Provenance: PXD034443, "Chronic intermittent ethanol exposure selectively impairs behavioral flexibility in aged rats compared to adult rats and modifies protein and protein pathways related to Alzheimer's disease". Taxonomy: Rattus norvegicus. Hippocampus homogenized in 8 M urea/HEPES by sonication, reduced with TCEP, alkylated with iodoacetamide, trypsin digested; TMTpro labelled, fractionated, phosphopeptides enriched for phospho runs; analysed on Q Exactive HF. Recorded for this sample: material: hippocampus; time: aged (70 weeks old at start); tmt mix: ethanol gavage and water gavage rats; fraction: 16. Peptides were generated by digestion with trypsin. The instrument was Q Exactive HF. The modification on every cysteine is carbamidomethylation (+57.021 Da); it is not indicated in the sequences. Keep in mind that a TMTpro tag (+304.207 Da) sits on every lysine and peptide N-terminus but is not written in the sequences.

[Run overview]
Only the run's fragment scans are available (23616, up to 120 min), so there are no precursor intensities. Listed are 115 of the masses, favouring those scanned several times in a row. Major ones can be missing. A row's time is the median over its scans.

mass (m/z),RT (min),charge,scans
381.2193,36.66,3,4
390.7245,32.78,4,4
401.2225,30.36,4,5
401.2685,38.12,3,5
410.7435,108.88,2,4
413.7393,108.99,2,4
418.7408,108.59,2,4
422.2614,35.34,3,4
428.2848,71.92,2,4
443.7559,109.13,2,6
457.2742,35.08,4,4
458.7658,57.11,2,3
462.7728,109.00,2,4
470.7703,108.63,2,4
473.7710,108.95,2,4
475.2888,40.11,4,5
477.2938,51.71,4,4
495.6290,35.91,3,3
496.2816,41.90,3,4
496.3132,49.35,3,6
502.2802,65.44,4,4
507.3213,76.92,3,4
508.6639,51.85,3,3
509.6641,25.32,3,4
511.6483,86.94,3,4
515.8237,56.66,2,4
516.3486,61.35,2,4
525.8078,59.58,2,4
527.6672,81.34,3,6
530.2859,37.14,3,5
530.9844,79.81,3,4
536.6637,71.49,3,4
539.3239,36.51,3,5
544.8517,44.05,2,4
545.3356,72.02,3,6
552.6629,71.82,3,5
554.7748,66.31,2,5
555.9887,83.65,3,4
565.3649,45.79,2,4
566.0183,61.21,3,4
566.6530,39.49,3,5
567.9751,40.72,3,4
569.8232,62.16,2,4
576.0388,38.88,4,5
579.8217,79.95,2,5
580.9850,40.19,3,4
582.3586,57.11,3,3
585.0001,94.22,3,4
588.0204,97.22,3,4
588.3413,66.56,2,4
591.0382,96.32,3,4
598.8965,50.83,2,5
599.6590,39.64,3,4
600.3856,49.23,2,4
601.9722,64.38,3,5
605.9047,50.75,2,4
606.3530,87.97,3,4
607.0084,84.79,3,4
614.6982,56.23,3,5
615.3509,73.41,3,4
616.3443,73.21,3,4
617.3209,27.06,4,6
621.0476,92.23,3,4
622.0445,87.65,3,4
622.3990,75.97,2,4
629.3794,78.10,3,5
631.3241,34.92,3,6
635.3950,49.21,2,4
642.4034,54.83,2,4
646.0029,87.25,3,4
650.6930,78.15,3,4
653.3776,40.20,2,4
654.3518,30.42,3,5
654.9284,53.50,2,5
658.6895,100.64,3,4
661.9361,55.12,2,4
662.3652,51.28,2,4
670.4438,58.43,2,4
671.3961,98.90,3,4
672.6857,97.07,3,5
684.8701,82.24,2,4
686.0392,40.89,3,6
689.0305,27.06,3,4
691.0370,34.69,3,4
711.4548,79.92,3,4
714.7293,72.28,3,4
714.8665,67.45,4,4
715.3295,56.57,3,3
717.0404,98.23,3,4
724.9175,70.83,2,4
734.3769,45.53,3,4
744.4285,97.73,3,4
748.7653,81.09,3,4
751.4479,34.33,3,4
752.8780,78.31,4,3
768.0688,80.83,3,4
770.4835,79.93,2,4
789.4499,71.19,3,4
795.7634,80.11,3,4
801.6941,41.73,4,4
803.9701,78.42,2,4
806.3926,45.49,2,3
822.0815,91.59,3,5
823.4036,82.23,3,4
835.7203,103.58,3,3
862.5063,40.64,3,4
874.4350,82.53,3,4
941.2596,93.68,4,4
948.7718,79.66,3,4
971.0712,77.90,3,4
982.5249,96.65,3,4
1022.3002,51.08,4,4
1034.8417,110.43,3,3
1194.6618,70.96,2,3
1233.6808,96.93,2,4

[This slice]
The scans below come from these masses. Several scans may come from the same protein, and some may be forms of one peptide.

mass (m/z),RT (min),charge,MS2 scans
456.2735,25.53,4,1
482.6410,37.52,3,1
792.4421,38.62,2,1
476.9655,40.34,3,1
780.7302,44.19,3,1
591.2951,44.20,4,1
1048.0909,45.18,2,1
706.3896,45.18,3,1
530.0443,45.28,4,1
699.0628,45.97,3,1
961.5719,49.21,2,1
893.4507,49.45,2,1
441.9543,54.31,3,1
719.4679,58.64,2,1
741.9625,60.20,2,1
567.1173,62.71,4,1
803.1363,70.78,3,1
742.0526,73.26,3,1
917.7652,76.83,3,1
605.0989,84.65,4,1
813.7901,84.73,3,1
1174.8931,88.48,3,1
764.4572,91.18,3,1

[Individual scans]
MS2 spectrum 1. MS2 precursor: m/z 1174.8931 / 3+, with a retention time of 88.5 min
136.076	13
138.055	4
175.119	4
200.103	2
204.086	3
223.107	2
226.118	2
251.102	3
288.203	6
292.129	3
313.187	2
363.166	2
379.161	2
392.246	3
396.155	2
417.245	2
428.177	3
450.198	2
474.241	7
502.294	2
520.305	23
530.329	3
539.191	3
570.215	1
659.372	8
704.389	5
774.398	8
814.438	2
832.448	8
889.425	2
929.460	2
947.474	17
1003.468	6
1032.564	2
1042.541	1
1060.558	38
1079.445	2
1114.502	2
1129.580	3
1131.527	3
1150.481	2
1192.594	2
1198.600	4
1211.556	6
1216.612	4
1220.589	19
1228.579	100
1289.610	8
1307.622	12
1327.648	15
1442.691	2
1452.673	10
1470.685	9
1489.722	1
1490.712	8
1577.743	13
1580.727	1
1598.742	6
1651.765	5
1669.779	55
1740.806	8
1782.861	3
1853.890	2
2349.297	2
Peaks accounted for: 175.12 -> y1; 288.20 -> y2; 417.25 -> y3; 530.33 -> y4; 659.37 -> y5; 774.40 -> y6; 889.43 -> y7; 1003.47 -> y8; 1131.53 -> y9; 1228.58 -> y10; 1327.65 -> y11; 1490.71 -> y12; 1577.74 -> y13; 1740.81 -> y14; 1853.89 -> y15; 392.25 -> b1; 520.31 -> b2; 704.39 -> b4; 832.45 -> b5; 947.47 -> b6; 1060.56 -> b7; 1220.59 -> b8; 1307.62 -> b9; 1470.69 -> b10; 1598.74 -> b11; 1669.78 -> b12; 1782.86 -> b13; 1114.50 -> y9-NH3; 1211.56 -> y10-NH3; 502.29 -> b2-H2O; 814.44 -> b5-H2O; 929.46 -> b6-H2O; 1042.54 -> b7-H2O; 1289.61 -> b9-H2O; 1452.67 -> b10-H2O; 1580.73 -> b11-H2O; 1651.77 -> b12-H2O; 1032.56 -> a7; 1192.59 -> a8; 1442.69 -> a10; 200.10 -> int(QA); 223.11 -> int(SY-CO); 226.12 -> int(QP); 251.10 -> int(SY); 292.13 -> int(YQ); 313.19 -> int(QAL); 363.17 -> int(YQA); 379.16 -> int(SYQ); 428.18 -> int(PSQD); 450.20 -> int(SYQA); 539.19 -> int(CSYQ); 570.22 -> int(PQNDD); 136.08 -> imm. Y
Proposed peptides:
#1 SQPSQDLCSYQALYSYVPQNDDELELR (prob. 99%)

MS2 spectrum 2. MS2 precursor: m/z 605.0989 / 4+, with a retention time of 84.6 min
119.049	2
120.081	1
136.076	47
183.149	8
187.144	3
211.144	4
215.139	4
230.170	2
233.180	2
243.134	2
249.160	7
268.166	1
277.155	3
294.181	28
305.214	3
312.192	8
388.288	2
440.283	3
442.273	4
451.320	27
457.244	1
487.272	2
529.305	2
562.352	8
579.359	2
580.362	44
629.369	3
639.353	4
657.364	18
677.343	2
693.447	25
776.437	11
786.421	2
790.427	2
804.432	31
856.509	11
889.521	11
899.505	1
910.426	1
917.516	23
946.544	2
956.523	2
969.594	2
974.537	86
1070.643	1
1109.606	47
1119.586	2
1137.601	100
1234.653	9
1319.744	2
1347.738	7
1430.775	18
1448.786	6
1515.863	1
Peaks accounted for: 451.32 -> y1; 580.36 -> y2; 693.45 -> y3; 856.51 -> y4; 969.59 -> y5; 1070.64 -> y6; 442.27 -> b1; 529.31 -> b2; 657.36 -> b3; 804.43 -> b4; 917.52 -> b5; 974.54 -> b6; 1137.60 -> b7; 1234.65 -> b8; 1347.74 -> b9; 1448.79 -> b10; 562.35 -> y2-H2O; 639.35 -> b3-H2O; 786.42 -> b4-H2O; 899.51 -> b5-H2O; 956.52 -> b6-H2O; 1119.59 -> b7-H2O; 1430.78 -> b10-H2O; 629.37 -> a3; 776.44 -> a4; 889.52 -> a5; 946.54 -> a6; 1109.61 -> a7; 1319.74 -> a9; 183.15 -> int(PI-CO); 187.14 -> int(IT-CO); 211.14 -> int(PI); 215.14 -> int(IT); 243.13 -> int(LE); 249.16 -> int(LY-CO); 277.16 -> int(LY); 294.18 -> int(PIT-H2O); 312.19 -> int(PIT); 120.08 -> imm. F; 136.08 -> imm. Y; 305.21 -> intact tag
Proposed peptides:
#1 HSQFIGYPITLYLEK (prob. 99%)

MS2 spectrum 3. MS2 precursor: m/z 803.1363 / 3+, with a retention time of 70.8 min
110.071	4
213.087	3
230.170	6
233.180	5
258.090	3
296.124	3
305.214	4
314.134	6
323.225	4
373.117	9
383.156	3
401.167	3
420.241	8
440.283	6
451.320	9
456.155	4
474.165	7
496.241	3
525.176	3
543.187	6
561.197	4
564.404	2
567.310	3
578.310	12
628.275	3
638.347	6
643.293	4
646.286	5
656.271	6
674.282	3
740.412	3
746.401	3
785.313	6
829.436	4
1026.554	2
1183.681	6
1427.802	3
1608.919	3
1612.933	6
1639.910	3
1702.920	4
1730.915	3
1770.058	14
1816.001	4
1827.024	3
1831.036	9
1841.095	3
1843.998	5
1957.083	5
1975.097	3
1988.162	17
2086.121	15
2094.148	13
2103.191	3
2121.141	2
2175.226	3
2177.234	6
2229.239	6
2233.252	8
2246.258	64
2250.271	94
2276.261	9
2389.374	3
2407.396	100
Peaks accounted for: no ion series assigned
Proposed peptides: unassigned

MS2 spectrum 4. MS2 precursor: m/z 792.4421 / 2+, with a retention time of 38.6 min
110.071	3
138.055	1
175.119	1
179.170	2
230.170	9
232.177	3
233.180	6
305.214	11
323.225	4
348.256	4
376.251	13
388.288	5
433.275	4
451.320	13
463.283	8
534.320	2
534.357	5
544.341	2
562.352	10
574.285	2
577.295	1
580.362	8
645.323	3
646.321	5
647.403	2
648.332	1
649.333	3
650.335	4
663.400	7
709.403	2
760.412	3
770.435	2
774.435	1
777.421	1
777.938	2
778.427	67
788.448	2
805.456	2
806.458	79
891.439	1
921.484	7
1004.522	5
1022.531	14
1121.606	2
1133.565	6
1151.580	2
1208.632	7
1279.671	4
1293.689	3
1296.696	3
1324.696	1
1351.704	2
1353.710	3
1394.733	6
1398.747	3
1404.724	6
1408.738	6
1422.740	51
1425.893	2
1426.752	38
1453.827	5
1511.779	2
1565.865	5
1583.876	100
Peaks accounted for: 451.32 -> y1; 580.36 -> y2; 709.40 -> y3; 806.46 -> y4; 921.48 -> y5; 1022.53 -> y6; 1121.61 -> y7; 1208.63 -> y8; 376.25 -> b1; 463.28 -> b2; 562.35 -> b3; 663.40 -> b4; 778.43 -> b5; 1004.52 -> b7; 1133.57 -> b8; 788.45 -> y4-H2O; 544.34 -> b3-H2O; 760.41 -> b5-H2O; 348.26 -> a1; 534.36 -> a3; 1583.88 -> parent; 305.21 -> intact tag
Proposed peptides:
#1 ASVTDPEEK (prob. 99%)

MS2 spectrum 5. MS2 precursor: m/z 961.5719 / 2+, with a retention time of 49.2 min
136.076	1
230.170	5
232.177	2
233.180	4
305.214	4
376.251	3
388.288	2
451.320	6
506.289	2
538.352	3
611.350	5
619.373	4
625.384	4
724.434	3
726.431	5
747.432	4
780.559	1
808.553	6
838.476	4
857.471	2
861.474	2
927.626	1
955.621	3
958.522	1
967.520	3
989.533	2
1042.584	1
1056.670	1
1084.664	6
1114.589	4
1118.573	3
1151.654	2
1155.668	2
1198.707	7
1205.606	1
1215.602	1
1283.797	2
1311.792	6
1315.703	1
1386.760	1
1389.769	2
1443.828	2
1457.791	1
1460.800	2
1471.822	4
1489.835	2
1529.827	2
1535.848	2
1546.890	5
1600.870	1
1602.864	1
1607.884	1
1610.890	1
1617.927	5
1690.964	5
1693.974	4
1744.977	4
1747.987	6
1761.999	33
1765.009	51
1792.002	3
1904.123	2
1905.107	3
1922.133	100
Peaks accounted for: 451.32 -> y1; 611.35 -> y2; 724.43 -> y3; 838.48 -> y4; 967.52 -> y5; 1114.59 -> y6; 1546.89 -> y7; 376.25 -> b1; 808.55 -> b2; 955.62 -> b3; 1084.66 -> b4; 1198.71 -> b5; 1311.79 -> b6; 1471.82 -> b7; 780.56 -> a2; 927.63 -> a3; 1056.67 -> a4; 1283.80 -> a6; 1443.83 -> a7; 1922.13 -> parent; 305.21 -> intact tag
Proposed peptides:
#1 AKFENLCK (prob. 99%)

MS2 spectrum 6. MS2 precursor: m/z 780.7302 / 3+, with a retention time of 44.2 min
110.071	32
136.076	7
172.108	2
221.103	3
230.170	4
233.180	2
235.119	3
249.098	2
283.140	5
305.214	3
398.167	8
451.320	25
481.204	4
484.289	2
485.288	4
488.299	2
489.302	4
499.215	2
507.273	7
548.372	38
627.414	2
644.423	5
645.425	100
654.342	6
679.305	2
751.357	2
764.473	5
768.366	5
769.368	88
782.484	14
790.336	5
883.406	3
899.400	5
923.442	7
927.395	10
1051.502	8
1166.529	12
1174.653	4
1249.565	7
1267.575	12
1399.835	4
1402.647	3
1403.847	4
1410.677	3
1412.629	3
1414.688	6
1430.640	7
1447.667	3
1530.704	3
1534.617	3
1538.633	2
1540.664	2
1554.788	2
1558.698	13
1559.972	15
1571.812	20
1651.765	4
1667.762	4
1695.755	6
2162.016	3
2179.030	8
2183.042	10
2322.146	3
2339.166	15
Peaks accounted for: 451.32 -> y1; 548.37 -> y2; 645.43 -> y3; 782.48 -> y4; 1174.65 -> y7; 1571.81 -> y11; 507.27 -> b2; 654.34 -> b3; 769.37 -> b4; 923.44 -> b6; 1051.50 -> b7; 1166.53 -> b8; 1267.58 -> b9; 1430.64 -> b10; 1558.70 -> b11; 1695.76 -> b12; 627.41 -> y3-H2O; 764.47 -> y4-H2O; 1554.79 -> y11-NH3; 751.36 -> b4-H2O; 1249.57 -> b9-H2O; 1412.63 -> b10-H2O; 1402.65 -> a10; 1530.70 -> a11; 1667.76 -> a12; 235.12 -> int(HP); 283.14 -> int(PGQ); 398.17 -> int(DPGQ); 499.22 -> int(PGQDT); 110.07 -> imm. H; 136.08 -> imm. Y; 305.21 -> intact tag
Proposed peptides:
#1 SDFDPGQDTYQHPPK (prob. 99%)

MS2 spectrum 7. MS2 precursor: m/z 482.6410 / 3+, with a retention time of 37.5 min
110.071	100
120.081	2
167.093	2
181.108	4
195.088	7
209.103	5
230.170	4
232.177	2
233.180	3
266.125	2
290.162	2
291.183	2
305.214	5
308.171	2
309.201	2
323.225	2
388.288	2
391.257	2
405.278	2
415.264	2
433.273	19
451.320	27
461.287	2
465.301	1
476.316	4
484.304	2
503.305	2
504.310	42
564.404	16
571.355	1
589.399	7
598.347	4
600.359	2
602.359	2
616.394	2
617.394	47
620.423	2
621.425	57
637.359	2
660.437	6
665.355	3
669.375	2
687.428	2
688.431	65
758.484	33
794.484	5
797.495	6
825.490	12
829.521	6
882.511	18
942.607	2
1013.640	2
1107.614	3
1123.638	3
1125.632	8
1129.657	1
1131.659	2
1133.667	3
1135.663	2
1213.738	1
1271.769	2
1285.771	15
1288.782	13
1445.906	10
Peaks accounted for: 451.32 -> y1; 564.40 -> y2; 621.43 -> y3; 758.48 -> y4; 829.52 -> y5; 415.26 -> y5 2+; 942.61 -> y6; 1013.64 -> y7; 433.27 -> b1; 504.31 -> b2; 617.39 -> b3; 688.43 -> b4; 825.49 -> b5; 882.51 -> b6; 405.28 -> a1; 476.32 -> a2; 589.40 -> a3; 660.44 -> a4; 797.50 -> a5; 1445.91 -> parent; 167.09 -> int(HG-CO); 181.11 -> int(AH-CO); 195.09 -> int(HG); 209.10 -> int(AH); 266.13 -> int(AHG); 308.17 -> int(HGL); 110.07 -> imm. H; 305.21 -> intact tag
Proposed peptides:
#1 QALAHGLK (prob. 99%)

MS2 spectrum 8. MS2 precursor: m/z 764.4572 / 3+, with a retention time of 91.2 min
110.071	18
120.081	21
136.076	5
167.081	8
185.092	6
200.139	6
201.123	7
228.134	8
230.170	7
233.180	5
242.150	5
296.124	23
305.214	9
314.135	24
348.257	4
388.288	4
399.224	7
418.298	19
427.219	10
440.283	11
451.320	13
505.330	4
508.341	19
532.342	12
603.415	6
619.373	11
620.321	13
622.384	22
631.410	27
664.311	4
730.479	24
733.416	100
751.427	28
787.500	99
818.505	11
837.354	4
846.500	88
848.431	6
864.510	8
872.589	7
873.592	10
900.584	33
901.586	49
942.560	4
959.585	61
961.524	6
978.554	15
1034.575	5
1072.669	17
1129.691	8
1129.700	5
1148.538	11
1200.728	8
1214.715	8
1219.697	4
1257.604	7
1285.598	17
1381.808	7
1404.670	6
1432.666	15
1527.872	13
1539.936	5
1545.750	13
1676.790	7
Peaks accounted for: 451.32 -> y1; 508.34 -> y2; 622.38 -> y3; 751.43 -> y4; 864.51 -> y5; 978.55 -> y6; 1219.70 -> y9; 418.30 -> b1; 505.33 -> b2; 619.37 -> b3; 733.42 -> b4; 846.50 -> b5; 959.59 -> b6; 1072.67 -> b7; 1129.69 -> b8; 1200.73 -> b9; 961.52 -> y6-NH3; 942.56 -> b6-NH3; 818.51 -> a5; 200.14 -> int(NL-CO); 228.13 -> int(NL); 242.15 -> int(IGA); 305.21 -> intact tag
Proposed peptides:
#1 ISNNLLIGAINIENGK (prob. 99%)

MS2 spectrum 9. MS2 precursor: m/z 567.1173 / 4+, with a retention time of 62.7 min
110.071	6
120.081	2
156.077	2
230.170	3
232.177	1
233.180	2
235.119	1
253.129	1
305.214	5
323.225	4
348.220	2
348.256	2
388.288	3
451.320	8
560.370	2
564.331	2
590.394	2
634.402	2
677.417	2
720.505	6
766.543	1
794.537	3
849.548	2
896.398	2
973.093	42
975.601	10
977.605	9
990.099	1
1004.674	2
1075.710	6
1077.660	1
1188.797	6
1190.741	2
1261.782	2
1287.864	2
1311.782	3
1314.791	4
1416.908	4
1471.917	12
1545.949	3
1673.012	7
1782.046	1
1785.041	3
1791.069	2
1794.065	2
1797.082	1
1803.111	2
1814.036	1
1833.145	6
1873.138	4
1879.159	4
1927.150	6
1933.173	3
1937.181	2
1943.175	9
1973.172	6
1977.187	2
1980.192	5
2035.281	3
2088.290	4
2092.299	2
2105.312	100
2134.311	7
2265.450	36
Peaks accounted for: 451.32 -> y1; 720.51 -> y3; 849.55 -> y4; 1077.66 -> y6; 1190.74 -> y7; 1261.78 -> y8; 1471.92 -> y10; 794.54 -> b2; 1004.67 -> b4; 1075.71 -> b5; 1188.80 -> b6; 1287.86 -> b7; 1416.91 -> b8; 1545.95 -> b9; 590.39 -> y2-NH3; 766.54 -> a2; 2265.45 -> parent; 305.21 -> intact tag
Proposed peptides:
#1 GKPLALVEEIRK (prob. 99%)

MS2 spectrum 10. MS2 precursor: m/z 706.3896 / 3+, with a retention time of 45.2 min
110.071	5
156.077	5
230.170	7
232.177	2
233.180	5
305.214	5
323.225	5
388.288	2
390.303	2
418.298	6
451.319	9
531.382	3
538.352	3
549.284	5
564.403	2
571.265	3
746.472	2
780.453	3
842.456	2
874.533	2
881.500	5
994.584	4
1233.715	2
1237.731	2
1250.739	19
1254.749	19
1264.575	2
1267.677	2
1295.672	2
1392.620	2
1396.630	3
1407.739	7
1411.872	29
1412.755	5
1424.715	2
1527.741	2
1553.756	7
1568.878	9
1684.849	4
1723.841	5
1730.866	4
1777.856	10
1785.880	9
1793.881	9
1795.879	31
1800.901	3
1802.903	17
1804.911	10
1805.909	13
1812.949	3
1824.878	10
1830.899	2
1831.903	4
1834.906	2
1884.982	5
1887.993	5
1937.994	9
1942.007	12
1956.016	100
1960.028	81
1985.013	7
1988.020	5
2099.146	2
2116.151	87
Peaks accounted for: 451.32 -> y1; 564.40 -> y2; 1568.88 -> y7; 842.46 -> y8 2+; 549.28 -> b2; 1295.67 -> b5; 1424.72 -> b6; 1553.76 -> b7; 1267.68 -> a5; 305.21 -> intact tag
Proposed peptides:
#1 EDKYEEEIK and a sodium ion in place of a proton (+21.982 Da), position not fixed by the fragments (prob. 40%)
#2 anything else (prob. 60%)

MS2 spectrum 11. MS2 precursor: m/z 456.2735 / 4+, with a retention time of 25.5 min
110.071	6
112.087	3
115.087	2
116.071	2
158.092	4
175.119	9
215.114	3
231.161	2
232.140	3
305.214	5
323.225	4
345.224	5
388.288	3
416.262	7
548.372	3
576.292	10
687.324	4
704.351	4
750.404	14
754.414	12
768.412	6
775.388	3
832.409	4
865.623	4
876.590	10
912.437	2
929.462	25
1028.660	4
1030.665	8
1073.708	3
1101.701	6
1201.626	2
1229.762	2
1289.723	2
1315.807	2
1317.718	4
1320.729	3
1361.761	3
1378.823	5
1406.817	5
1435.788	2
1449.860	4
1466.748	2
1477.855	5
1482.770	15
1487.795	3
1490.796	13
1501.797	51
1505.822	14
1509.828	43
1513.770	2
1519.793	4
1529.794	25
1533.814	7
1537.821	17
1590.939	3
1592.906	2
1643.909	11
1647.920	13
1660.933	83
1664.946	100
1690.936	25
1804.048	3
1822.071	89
Peaks accounted for: 175.12 -> y1; 232.14 -> y2; 345.22 -> y3; 416.26 -> y4; 576.29 -> y5; 704.35 -> y6; 775.39 -> y7; 832.41 -> y8; 929.46 -> y9; 1361.76 -> y10; 231.16 -> b1 2+; 1406.82 -> b7; 1477.86 -> b8; 1590.94 -> b9; 158.09 -> y1-NH3; 215.11 -> y2-NH3; 687.32 -> y6-NH3; 912.44 -> y9-NH3; 876.59 -> b2-NH3; 1030.67 -> b4-NH3; 1101.70 -> b5-NH3; 1229.76 -> b6-NH3; 865.62 -> a2; 1378.82 -> a7; 1449.86 -> a8; 1822.07 -> parent; 112.09 -> imm. R-NH3; 305.21 -> intact tag
Proposed peptides:
#1 RKPGAQCALGR (prob. 99%)

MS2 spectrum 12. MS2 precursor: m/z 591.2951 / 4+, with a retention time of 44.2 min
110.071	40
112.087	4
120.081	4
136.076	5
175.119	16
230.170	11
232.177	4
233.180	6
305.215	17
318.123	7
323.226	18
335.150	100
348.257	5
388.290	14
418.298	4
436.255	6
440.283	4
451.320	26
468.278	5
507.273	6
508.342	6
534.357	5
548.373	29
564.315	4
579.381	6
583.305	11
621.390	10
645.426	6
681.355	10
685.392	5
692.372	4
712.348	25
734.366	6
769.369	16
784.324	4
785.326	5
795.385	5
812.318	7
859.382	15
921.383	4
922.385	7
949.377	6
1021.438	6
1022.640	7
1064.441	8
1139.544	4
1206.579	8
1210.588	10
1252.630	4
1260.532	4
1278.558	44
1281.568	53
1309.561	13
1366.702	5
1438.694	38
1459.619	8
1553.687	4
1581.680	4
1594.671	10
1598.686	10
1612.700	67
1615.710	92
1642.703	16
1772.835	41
Peaks accounted for: 451.32 -> y1; 548.37 -> y2; 645.43 -> y3; 507.27 -> b2; 769.37 -> b4; 110.07 -> imm. H; 120.08 -> imm. F; 136.08 -> imm. Y; 305.22 -> intact tag
Proposed peptides:
#1 SDFDPGQDTYQHPPK, carrying a sodium ion in place of a proton (+21.982 Da) at an undetermined site (prob. 40%)
#2 anything else (prob. 60%)

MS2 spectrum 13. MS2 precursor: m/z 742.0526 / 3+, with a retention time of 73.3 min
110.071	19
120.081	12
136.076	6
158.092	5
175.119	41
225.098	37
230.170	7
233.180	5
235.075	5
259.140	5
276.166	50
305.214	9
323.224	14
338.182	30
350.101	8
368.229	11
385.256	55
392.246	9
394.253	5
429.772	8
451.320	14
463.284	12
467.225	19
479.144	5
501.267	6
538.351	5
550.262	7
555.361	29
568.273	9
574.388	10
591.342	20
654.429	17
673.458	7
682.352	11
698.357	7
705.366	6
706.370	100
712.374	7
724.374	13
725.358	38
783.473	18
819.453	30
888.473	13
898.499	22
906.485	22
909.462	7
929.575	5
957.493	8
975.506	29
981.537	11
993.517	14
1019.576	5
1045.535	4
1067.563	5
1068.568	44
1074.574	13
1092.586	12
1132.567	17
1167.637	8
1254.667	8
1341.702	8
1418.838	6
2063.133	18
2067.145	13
Peaks accounted for: 175.12 -> y1; 385.26 -> y3; 555.36 -> y5; 654.43 -> y6; 783.47 -> y7; 898.50 -> y8; 1045.54 -> y9; 1132.57 -> y10; 392.25 -> b1; 463.28 -> b2; 591.34 -> b3; 706.37 -> b4; 819.45 -> b5; 906.49 -> b6; 993.52 -> b7; 1092.59 -> b8; 158.09 -> y1-NH3; 368.23 -> y3-NH3; 981.54 -> y9-CH4SO; 1068.57 -> y10-CH4SO; 1167.64 -> y11-CH4SO; 1254.67 -> y12-CH4SO; 1341.70 -> y13-CH4SO; 888.47 -> b6-H2O; 975.51 -> b7-H2O; 1074.57 -> b8-H2O; 235.08 -> int(SM(+15.99)); 350.10 -> int(SM(+15.99)D); 479.14 -> int(SM(+15.99)DE); 305.21 -> intact tag
Proposed peptides:
#1 SAQDLSSVSM(+15.99)DEVGIPLR (prob. 99%)

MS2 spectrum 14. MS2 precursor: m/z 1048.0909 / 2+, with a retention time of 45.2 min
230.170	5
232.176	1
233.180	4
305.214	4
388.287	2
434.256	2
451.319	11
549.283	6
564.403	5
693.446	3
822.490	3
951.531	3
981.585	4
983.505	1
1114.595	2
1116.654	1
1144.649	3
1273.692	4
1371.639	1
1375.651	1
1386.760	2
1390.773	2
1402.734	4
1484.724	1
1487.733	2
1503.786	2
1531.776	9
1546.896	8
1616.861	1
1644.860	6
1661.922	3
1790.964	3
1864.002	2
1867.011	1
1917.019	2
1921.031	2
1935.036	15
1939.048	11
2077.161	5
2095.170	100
Peaks accounted for: 451.32 -> y1; 564.40 -> y2; 693.45 -> y3; 822.49 -> y4; 951.53 -> y5; 1114.60 -> y6; 1546.90 -> y7; 1661.92 -> y8; 434.26 -> b1; 549.28 -> b2; 981.59 -> b3; 1144.65 -> b4; 1273.69 -> b5; 1402.73 -> b6; 1531.78 -> b7; 1644.86 -> b8; 1116.65 -> a4; 1503.79 -> a7; 1616.86 -> a8; 2095.17 -> parent; 305.21 -> intact tag
Proposed peptides:
#1 EDKYEEEIK (prob. 99%)

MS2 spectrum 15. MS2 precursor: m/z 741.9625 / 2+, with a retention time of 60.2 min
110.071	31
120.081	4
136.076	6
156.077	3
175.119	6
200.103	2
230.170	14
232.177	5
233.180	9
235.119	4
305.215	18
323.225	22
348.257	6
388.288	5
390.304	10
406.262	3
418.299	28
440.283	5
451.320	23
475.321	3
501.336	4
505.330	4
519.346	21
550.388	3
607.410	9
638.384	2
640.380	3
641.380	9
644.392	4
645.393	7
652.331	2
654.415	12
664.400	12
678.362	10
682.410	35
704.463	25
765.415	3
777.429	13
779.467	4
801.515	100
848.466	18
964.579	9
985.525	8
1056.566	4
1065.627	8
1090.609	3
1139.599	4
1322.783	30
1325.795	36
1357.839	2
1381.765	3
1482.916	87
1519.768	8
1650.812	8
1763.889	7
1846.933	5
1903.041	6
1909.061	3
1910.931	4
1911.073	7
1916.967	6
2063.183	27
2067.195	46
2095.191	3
Peaks accounted for: 451.32 -> y1; 550.39 -> y2; 607.41 -> y3; 704.46 -> y4; 801.52 -> y5; 964.58 -> y6; 1065.63 -> y7; 418.30 -> b1; 519.35 -> b2; 682.41 -> b3; 779.47 -> b4; 501.34 -> b2-H2O; 664.40 -> b3-H2O; 390.30 -> a1; 654.42 -> a3; 1482.92 -> parent; 136.08 -> imm. Y; 305.22 -> intact tag
Proposed peptides:
#1 ITYPPGVK (prob. 99%)

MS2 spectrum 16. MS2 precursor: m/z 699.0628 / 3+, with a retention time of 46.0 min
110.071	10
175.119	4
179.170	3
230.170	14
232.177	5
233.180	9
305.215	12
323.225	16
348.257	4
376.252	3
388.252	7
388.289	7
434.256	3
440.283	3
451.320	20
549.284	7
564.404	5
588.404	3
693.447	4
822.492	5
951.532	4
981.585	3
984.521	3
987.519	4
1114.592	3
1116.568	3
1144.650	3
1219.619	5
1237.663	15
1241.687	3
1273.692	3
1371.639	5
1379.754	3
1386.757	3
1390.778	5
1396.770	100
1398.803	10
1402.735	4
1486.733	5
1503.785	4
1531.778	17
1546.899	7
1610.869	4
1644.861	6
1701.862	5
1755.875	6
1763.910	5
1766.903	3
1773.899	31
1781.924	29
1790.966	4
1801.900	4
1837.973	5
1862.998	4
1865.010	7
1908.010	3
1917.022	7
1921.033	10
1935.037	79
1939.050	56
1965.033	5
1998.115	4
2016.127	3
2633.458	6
The same neutral mass as scan 14, at another charge. Recurring here: scan 14's b8, y1, y2, y3, y4, y5, y6 and y7.
Peaks accounted for: 451.32 -> y1; 564.40 -> y2; 693.45 -> y3; 822.49 -> y4; 951.53 -> y5; 1114.59 -> y6; 1546.90 -> y7; 434.26 -> b1; 549.28 -> b2; 981.59 -> b3; 1144.65 -> b4; 1273.69 -> b5; 1402.74 -> b6; 1531.78 -> b7; 1644.86 -> b8; 1503.79 -> a7; 305.22 -> intact tag
Proposed peptides:
#1 EDKYEEEIK (prob. 90%)

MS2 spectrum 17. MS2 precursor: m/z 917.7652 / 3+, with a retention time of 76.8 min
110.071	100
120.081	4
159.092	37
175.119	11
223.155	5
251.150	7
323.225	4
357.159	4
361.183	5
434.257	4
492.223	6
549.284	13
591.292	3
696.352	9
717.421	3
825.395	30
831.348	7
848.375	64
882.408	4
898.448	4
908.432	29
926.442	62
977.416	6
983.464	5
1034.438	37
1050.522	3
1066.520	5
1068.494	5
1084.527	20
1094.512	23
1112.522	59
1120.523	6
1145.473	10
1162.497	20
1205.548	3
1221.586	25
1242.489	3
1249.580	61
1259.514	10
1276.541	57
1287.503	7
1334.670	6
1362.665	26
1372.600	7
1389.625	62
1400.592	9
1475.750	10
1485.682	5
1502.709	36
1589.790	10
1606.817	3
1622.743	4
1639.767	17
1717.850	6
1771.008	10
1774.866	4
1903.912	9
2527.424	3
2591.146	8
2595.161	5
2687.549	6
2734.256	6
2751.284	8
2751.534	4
Peaks accounted for: 175.12 -> y1; 361.18 -> y3; 492.22 -> y4; 591.29 -> y5; 848.38 -> y7; 977.42 -> y8; 1034.44 -> y9; 1162.50 -> y10; 1276.54 -> y11; 1389.63 -> y12; 1502.71 -> y13; 1639.77 -> y14; 434.26 -> b1; 549.28 -> b2; 696.35 -> b3; 825.40 -> b4; 926.44 -> b5; 1112.52 -> b6; 1249.58 -> b7; 1362.67 -> b8; 1475.75 -> b9; 1589.79 -> b10; 1717.85 -> b11; 1774.87 -> b12; 1903.91 -> b13; 831.35 -> y7-NH3; 1145.47 -> y10-NH3; 1259.51 -> y11-NH3; 1372.60 -> y12-NH3; 1485.68 -> y13-NH3; 1622.74 -> y14-NH3; 908.43 -> b5-H2O; 1094.51 -> b6-H2O; 898.45 -> a5; 1084.53 -> a6; 1221.59 -> a7; 1334.67 -> a8; 2751.28 -> parent; 223.16 -> int(HL-CO); 251.15 -> int(HL); 357.16 -> int(PCV); 110.07 -> imm. H; 120.08 -> imm. F; 159.09 -> imm. W
Proposed peptides:
#1 EDFETWHLLNQGEPCVMGER (prob. 99%)

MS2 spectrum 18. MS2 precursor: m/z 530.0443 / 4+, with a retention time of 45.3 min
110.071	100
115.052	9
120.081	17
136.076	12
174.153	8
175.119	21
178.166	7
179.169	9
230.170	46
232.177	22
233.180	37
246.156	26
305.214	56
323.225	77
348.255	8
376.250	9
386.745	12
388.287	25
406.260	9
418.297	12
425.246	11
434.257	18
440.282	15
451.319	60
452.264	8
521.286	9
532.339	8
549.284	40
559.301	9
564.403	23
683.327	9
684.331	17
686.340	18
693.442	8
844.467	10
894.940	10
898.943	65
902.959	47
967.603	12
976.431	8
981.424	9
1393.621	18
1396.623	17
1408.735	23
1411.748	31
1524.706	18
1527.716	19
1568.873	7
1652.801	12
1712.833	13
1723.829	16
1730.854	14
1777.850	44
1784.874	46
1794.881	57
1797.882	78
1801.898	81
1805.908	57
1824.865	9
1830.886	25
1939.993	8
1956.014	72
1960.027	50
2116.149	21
Peaks accounted for: 451.32 -> y1; 564.40 -> y2; 844.47 -> y4; 1568.87 -> y7; 434.26 -> b1; 549.28 -> b2; 406.26 -> a1; 521.29 -> a2; 136.08 -> imm. Y; 305.21 -> intact tag
Proposed peptides:
#1 EDKYEEEIK + a sodium ion in place of a proton (+21.982 Da) (site open) (prob. 40%)
#2 anything else (prob. 60%)

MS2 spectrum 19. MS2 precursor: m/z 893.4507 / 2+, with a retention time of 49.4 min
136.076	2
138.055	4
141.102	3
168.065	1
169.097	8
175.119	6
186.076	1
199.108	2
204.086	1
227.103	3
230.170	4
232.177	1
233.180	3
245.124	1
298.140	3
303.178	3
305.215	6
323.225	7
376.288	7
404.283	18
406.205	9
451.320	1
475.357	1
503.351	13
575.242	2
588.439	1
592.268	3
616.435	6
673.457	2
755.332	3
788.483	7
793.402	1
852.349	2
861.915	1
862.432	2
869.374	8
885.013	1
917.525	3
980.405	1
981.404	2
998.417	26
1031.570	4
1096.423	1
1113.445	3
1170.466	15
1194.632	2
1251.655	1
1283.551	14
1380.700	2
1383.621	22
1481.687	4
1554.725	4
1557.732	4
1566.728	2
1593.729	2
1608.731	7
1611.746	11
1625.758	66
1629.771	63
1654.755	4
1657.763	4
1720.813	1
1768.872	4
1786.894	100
Peaks accounted for: 175.12 -> y1; 406.21 -> y4; 592.27 -> y6; 755.33 -> y7; 869.37 -> y8; 998.42 -> y9; 1113.45 -> y10; 1170.47 -> y11; 1283.55 -> y12; 404.28 -> b1; 503.35 -> b2; 616.44 -> b3; 673.46 -> b4; 788.48 -> b5; 917.53 -> b6; 1031.57 -> b7; 1194.63 -> b8; 1251.66 -> b9; 1380.70 -> b10; 245.12 -> y2-NH3; 575.24 -> y6-NH3; 852.35 -> y8-NH3; 980.41 -> y9-H2O; 1096.42 -> y10-NH3; 376.29 -> a1; 475.36 -> a2; 588.44 -> a3; 136.08 -> imm. Y; 305.22 -> intact tag
Proposed peptides:
#1 VVIGDENYGEGSSR (prob. 99%)

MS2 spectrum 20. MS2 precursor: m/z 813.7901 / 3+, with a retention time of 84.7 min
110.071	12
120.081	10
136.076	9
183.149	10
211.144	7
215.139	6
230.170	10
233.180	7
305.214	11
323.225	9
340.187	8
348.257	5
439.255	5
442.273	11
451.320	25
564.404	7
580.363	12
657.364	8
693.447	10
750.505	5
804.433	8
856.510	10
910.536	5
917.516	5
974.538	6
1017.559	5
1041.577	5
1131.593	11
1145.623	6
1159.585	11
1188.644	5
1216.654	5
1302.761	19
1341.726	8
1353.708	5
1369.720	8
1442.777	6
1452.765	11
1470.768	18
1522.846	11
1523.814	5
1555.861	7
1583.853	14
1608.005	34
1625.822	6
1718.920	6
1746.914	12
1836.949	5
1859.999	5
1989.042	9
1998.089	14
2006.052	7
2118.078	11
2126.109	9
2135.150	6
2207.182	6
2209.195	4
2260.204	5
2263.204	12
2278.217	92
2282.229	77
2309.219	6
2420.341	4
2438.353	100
Peaks accounted for: no ion series assigned
Proposed peptides: unidentified

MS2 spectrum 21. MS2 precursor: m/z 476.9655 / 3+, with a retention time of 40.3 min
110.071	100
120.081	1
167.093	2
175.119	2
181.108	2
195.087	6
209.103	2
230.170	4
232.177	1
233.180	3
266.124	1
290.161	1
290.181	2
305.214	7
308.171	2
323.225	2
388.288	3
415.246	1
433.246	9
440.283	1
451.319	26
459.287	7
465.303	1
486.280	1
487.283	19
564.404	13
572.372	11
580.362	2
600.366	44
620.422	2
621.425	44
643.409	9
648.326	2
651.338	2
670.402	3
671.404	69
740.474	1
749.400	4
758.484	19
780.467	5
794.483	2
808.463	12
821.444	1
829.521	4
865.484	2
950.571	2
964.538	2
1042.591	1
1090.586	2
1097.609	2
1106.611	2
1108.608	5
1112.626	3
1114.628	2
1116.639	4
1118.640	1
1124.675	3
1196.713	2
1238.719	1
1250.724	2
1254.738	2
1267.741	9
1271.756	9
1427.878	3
Compared with scan 7, this peptide measures about 17.03 Da lighter. The peaks in common include scan 7's y1, y2, y3, y4 and y5. Moved by the same mass: that scan's b2 to 487.28, b3 to 600.37, b4 to 671.40, b5 to 808.46, b6 to 865.48.
Peaks accounted for: 451.32 -> y1; 564.40 -> y2; 621.43 -> y3; 758.48 -> y4; 829.52 -> y5; 487.28 -> b2; 600.37 -> b3; 671.40 -> b4; 808.46 -> b5; 865.48 -> b6; 433.25 -> b6 2+; 740.47 -> y4-H2O; 459.29 -> a2; 572.37 -> a3; 643.41 -> a4; 780.47 -> a5; 167.09 -> int(HG-CO); 181.11 -> int(AH-CO); 195.09 -> int(HG); 209.10 -> int(AH); 266.12 -> int(AHG); 308.17 -> int(HGL); 110.07 -> imm. H; 305.21 -> intact tag
Proposed peptides:
#1 Q(-17.03)ALAHGLK (prob. 75%)
#2 anything else (prob. 25%)

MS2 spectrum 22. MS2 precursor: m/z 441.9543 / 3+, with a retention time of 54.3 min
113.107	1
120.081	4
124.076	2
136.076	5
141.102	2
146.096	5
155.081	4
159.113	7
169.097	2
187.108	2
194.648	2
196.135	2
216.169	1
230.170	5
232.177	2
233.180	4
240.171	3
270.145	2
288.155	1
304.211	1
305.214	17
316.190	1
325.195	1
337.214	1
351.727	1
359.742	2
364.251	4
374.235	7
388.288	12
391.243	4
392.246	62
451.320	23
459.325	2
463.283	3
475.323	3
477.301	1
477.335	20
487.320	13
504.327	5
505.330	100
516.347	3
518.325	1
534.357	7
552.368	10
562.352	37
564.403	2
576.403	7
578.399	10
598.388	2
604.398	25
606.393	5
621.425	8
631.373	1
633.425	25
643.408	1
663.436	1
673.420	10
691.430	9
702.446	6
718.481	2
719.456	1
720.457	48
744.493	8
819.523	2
Peaks accounted for: 451.32 -> y1; 534.36 -> y2; 633.43 -> y3; 720.46 -> y4; 819.52 -> y5; 392.25 -> b1; 505.33 -> b2; 604.40 -> b3; 691.43 -> b4; 516.35 -> y2-H2O; 702.45 -> y4-H2O; 351.73 -> y4-H2O 2+; 487.32 -> b2-H2O; 673.42 -> b4-H2O; 364.25 -> a1; 477.34 -> a2; 576.40 -> a3; 663.44 -> a4; 159.11 -> int(VS-CO); 169.10 -> int(VS-H2O); 187.11 -> int(VS); 270.15 -> int(SVT(-18.01)); 305.21 -> intact tag
Proposed peptides:
#1 SLVSVT(-18.01)K (prob. 85%)
#2 anything else (prob. 15%)

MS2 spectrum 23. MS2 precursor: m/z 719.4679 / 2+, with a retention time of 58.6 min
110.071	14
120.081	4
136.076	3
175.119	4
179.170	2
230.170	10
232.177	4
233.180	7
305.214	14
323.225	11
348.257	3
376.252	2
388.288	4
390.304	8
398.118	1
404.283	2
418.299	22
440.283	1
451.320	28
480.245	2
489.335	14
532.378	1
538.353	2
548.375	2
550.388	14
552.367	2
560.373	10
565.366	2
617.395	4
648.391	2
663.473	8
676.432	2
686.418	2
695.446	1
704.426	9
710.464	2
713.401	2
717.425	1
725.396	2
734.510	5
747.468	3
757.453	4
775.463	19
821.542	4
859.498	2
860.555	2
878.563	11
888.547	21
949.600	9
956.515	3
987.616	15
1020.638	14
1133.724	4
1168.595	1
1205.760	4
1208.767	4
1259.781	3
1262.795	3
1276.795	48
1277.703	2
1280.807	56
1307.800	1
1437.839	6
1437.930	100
Peaks accounted for: 451.32 -> y1; 550.39 -> y2; 663.47 -> y3; 734.51 -> y4; 821.54 -> y5; 878.56 -> y6; 949.60 -> y7; 1020.64 -> y8; 418.30 -> b1; 489.34 -> b2; 560.37 -> b3; 617.40 -> b4; 704.43 -> b5; 775.46 -> b6; 888.55 -> b7; 987.62 -> b8; 860.56 -> y6-H2O; 686.42 -> b5-H2O; 757.45 -> b6-H2O; 390.30 -> a1; 532.38 -> a3; 676.43 -> a5; 747.47 -> a6; 710.46 -> parent-H2O 2+; 1437.93 -> parent; 305.21 -> intact tag
Proposed peptides:
#1 LAAGSAIVK (prob. 99%)

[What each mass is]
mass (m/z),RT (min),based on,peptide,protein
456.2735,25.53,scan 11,RKPGAQCALGR,Sorcs3
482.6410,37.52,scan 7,QALAHGLK,Aco2
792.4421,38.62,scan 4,ASVTDPEEK,Pds5b
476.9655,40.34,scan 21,Q(-17.03)ALAHGLK (uncertain),"Aco2, if the peptide is right"
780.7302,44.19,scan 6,SDFDPGQDTYQHPPK,Aco2
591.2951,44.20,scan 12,"SDFDPGQDTYQHPPK and a sodium ion in place of a proton (+21.982 Da), position not fixed by the fragments (only a guess)","Aco2, if the peptide is right"
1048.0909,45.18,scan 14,EDKYEEEIK,Tpm1 (or a close relative)
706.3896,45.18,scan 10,EDKYEEEIK + a sodium ion in place of a proton (+21.982 Da) (site open) (only a guess),"Tpm1 (or a close relative), if the peptide is right"
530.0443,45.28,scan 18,EDKYEEEIK with a sodium ion in place of a proton (+21.982 Da); the site is not settled (only a guess),"Tpm1 (or a close relative), if the peptide is right"
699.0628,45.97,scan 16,EDKYEEEIK,Tpm1 (or a close relative)
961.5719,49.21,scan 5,AKFENLCK,Hsp90ab1
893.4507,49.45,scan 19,VVIGDENYGEGSSR,Aco2
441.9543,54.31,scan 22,SLVSVT(-18.01)K,Hsp90ab1
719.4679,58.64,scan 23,LAAGSAIVK,Pds5b
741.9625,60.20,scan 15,ITYPPGVK,Pds5b
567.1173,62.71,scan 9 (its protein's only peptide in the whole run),GKPLALVEEIRK,Ntpcr (rests on one peptide)
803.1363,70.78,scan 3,no label,-
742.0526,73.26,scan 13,SAQDLSSVSM(+15.99)DEVGIPLR,Sorbs1
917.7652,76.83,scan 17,EDFETWHLLNQGEPCVMGER,Sorcs3
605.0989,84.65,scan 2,HSQFIGYPITLYLEK,Hsp90ab1
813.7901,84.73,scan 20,no label,-
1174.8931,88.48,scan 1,SQPSQDLCSYQALYSYVPQNDDELELR,Sorbs1
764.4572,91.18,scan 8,ISNNLLIGAINIENGK,Aco2

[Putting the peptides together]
- Scans 1 and 13: 2 peptides of Sorbin and SH3 domain containing 1 (Sorbs1, A0ABK0LDC1). These scans cover residues 244-261 and 1558-1584 of its 1623 residues.
- Scans 2, 5 and 22: 3 peptides of Heat shock protein HSP 90-beta (Hsp90ab1, P34058). These scans cover residues 205-219, 532-538 and 558-565 of its 724 residues.
- Scans 4, 15 and 23: 3 peptides of Sister chromatid cohesion protein PDS5 homolog B (Pds5b, Q6TRW4). These scans cover residues 13-20, 880-888 and 1220-1228 of its 1447 residues.
- Scans 6, 7, 8 and 19: 4 peptides of Aconitate hydratase, mitochondrial (Aco2, Q9ER34). These scans cover residues 402-409, 535-549, 613-628 and 658-671 of its 780 residues. Scans 12 and 21 may belong here too.
- Scans 11 and 17: 2 peptides of VPS10 domain-containing receptor SorCS3 (Sorcs3, D4A2I9). These scans cover residues 696-715 and 721-731 of its 1219 residues.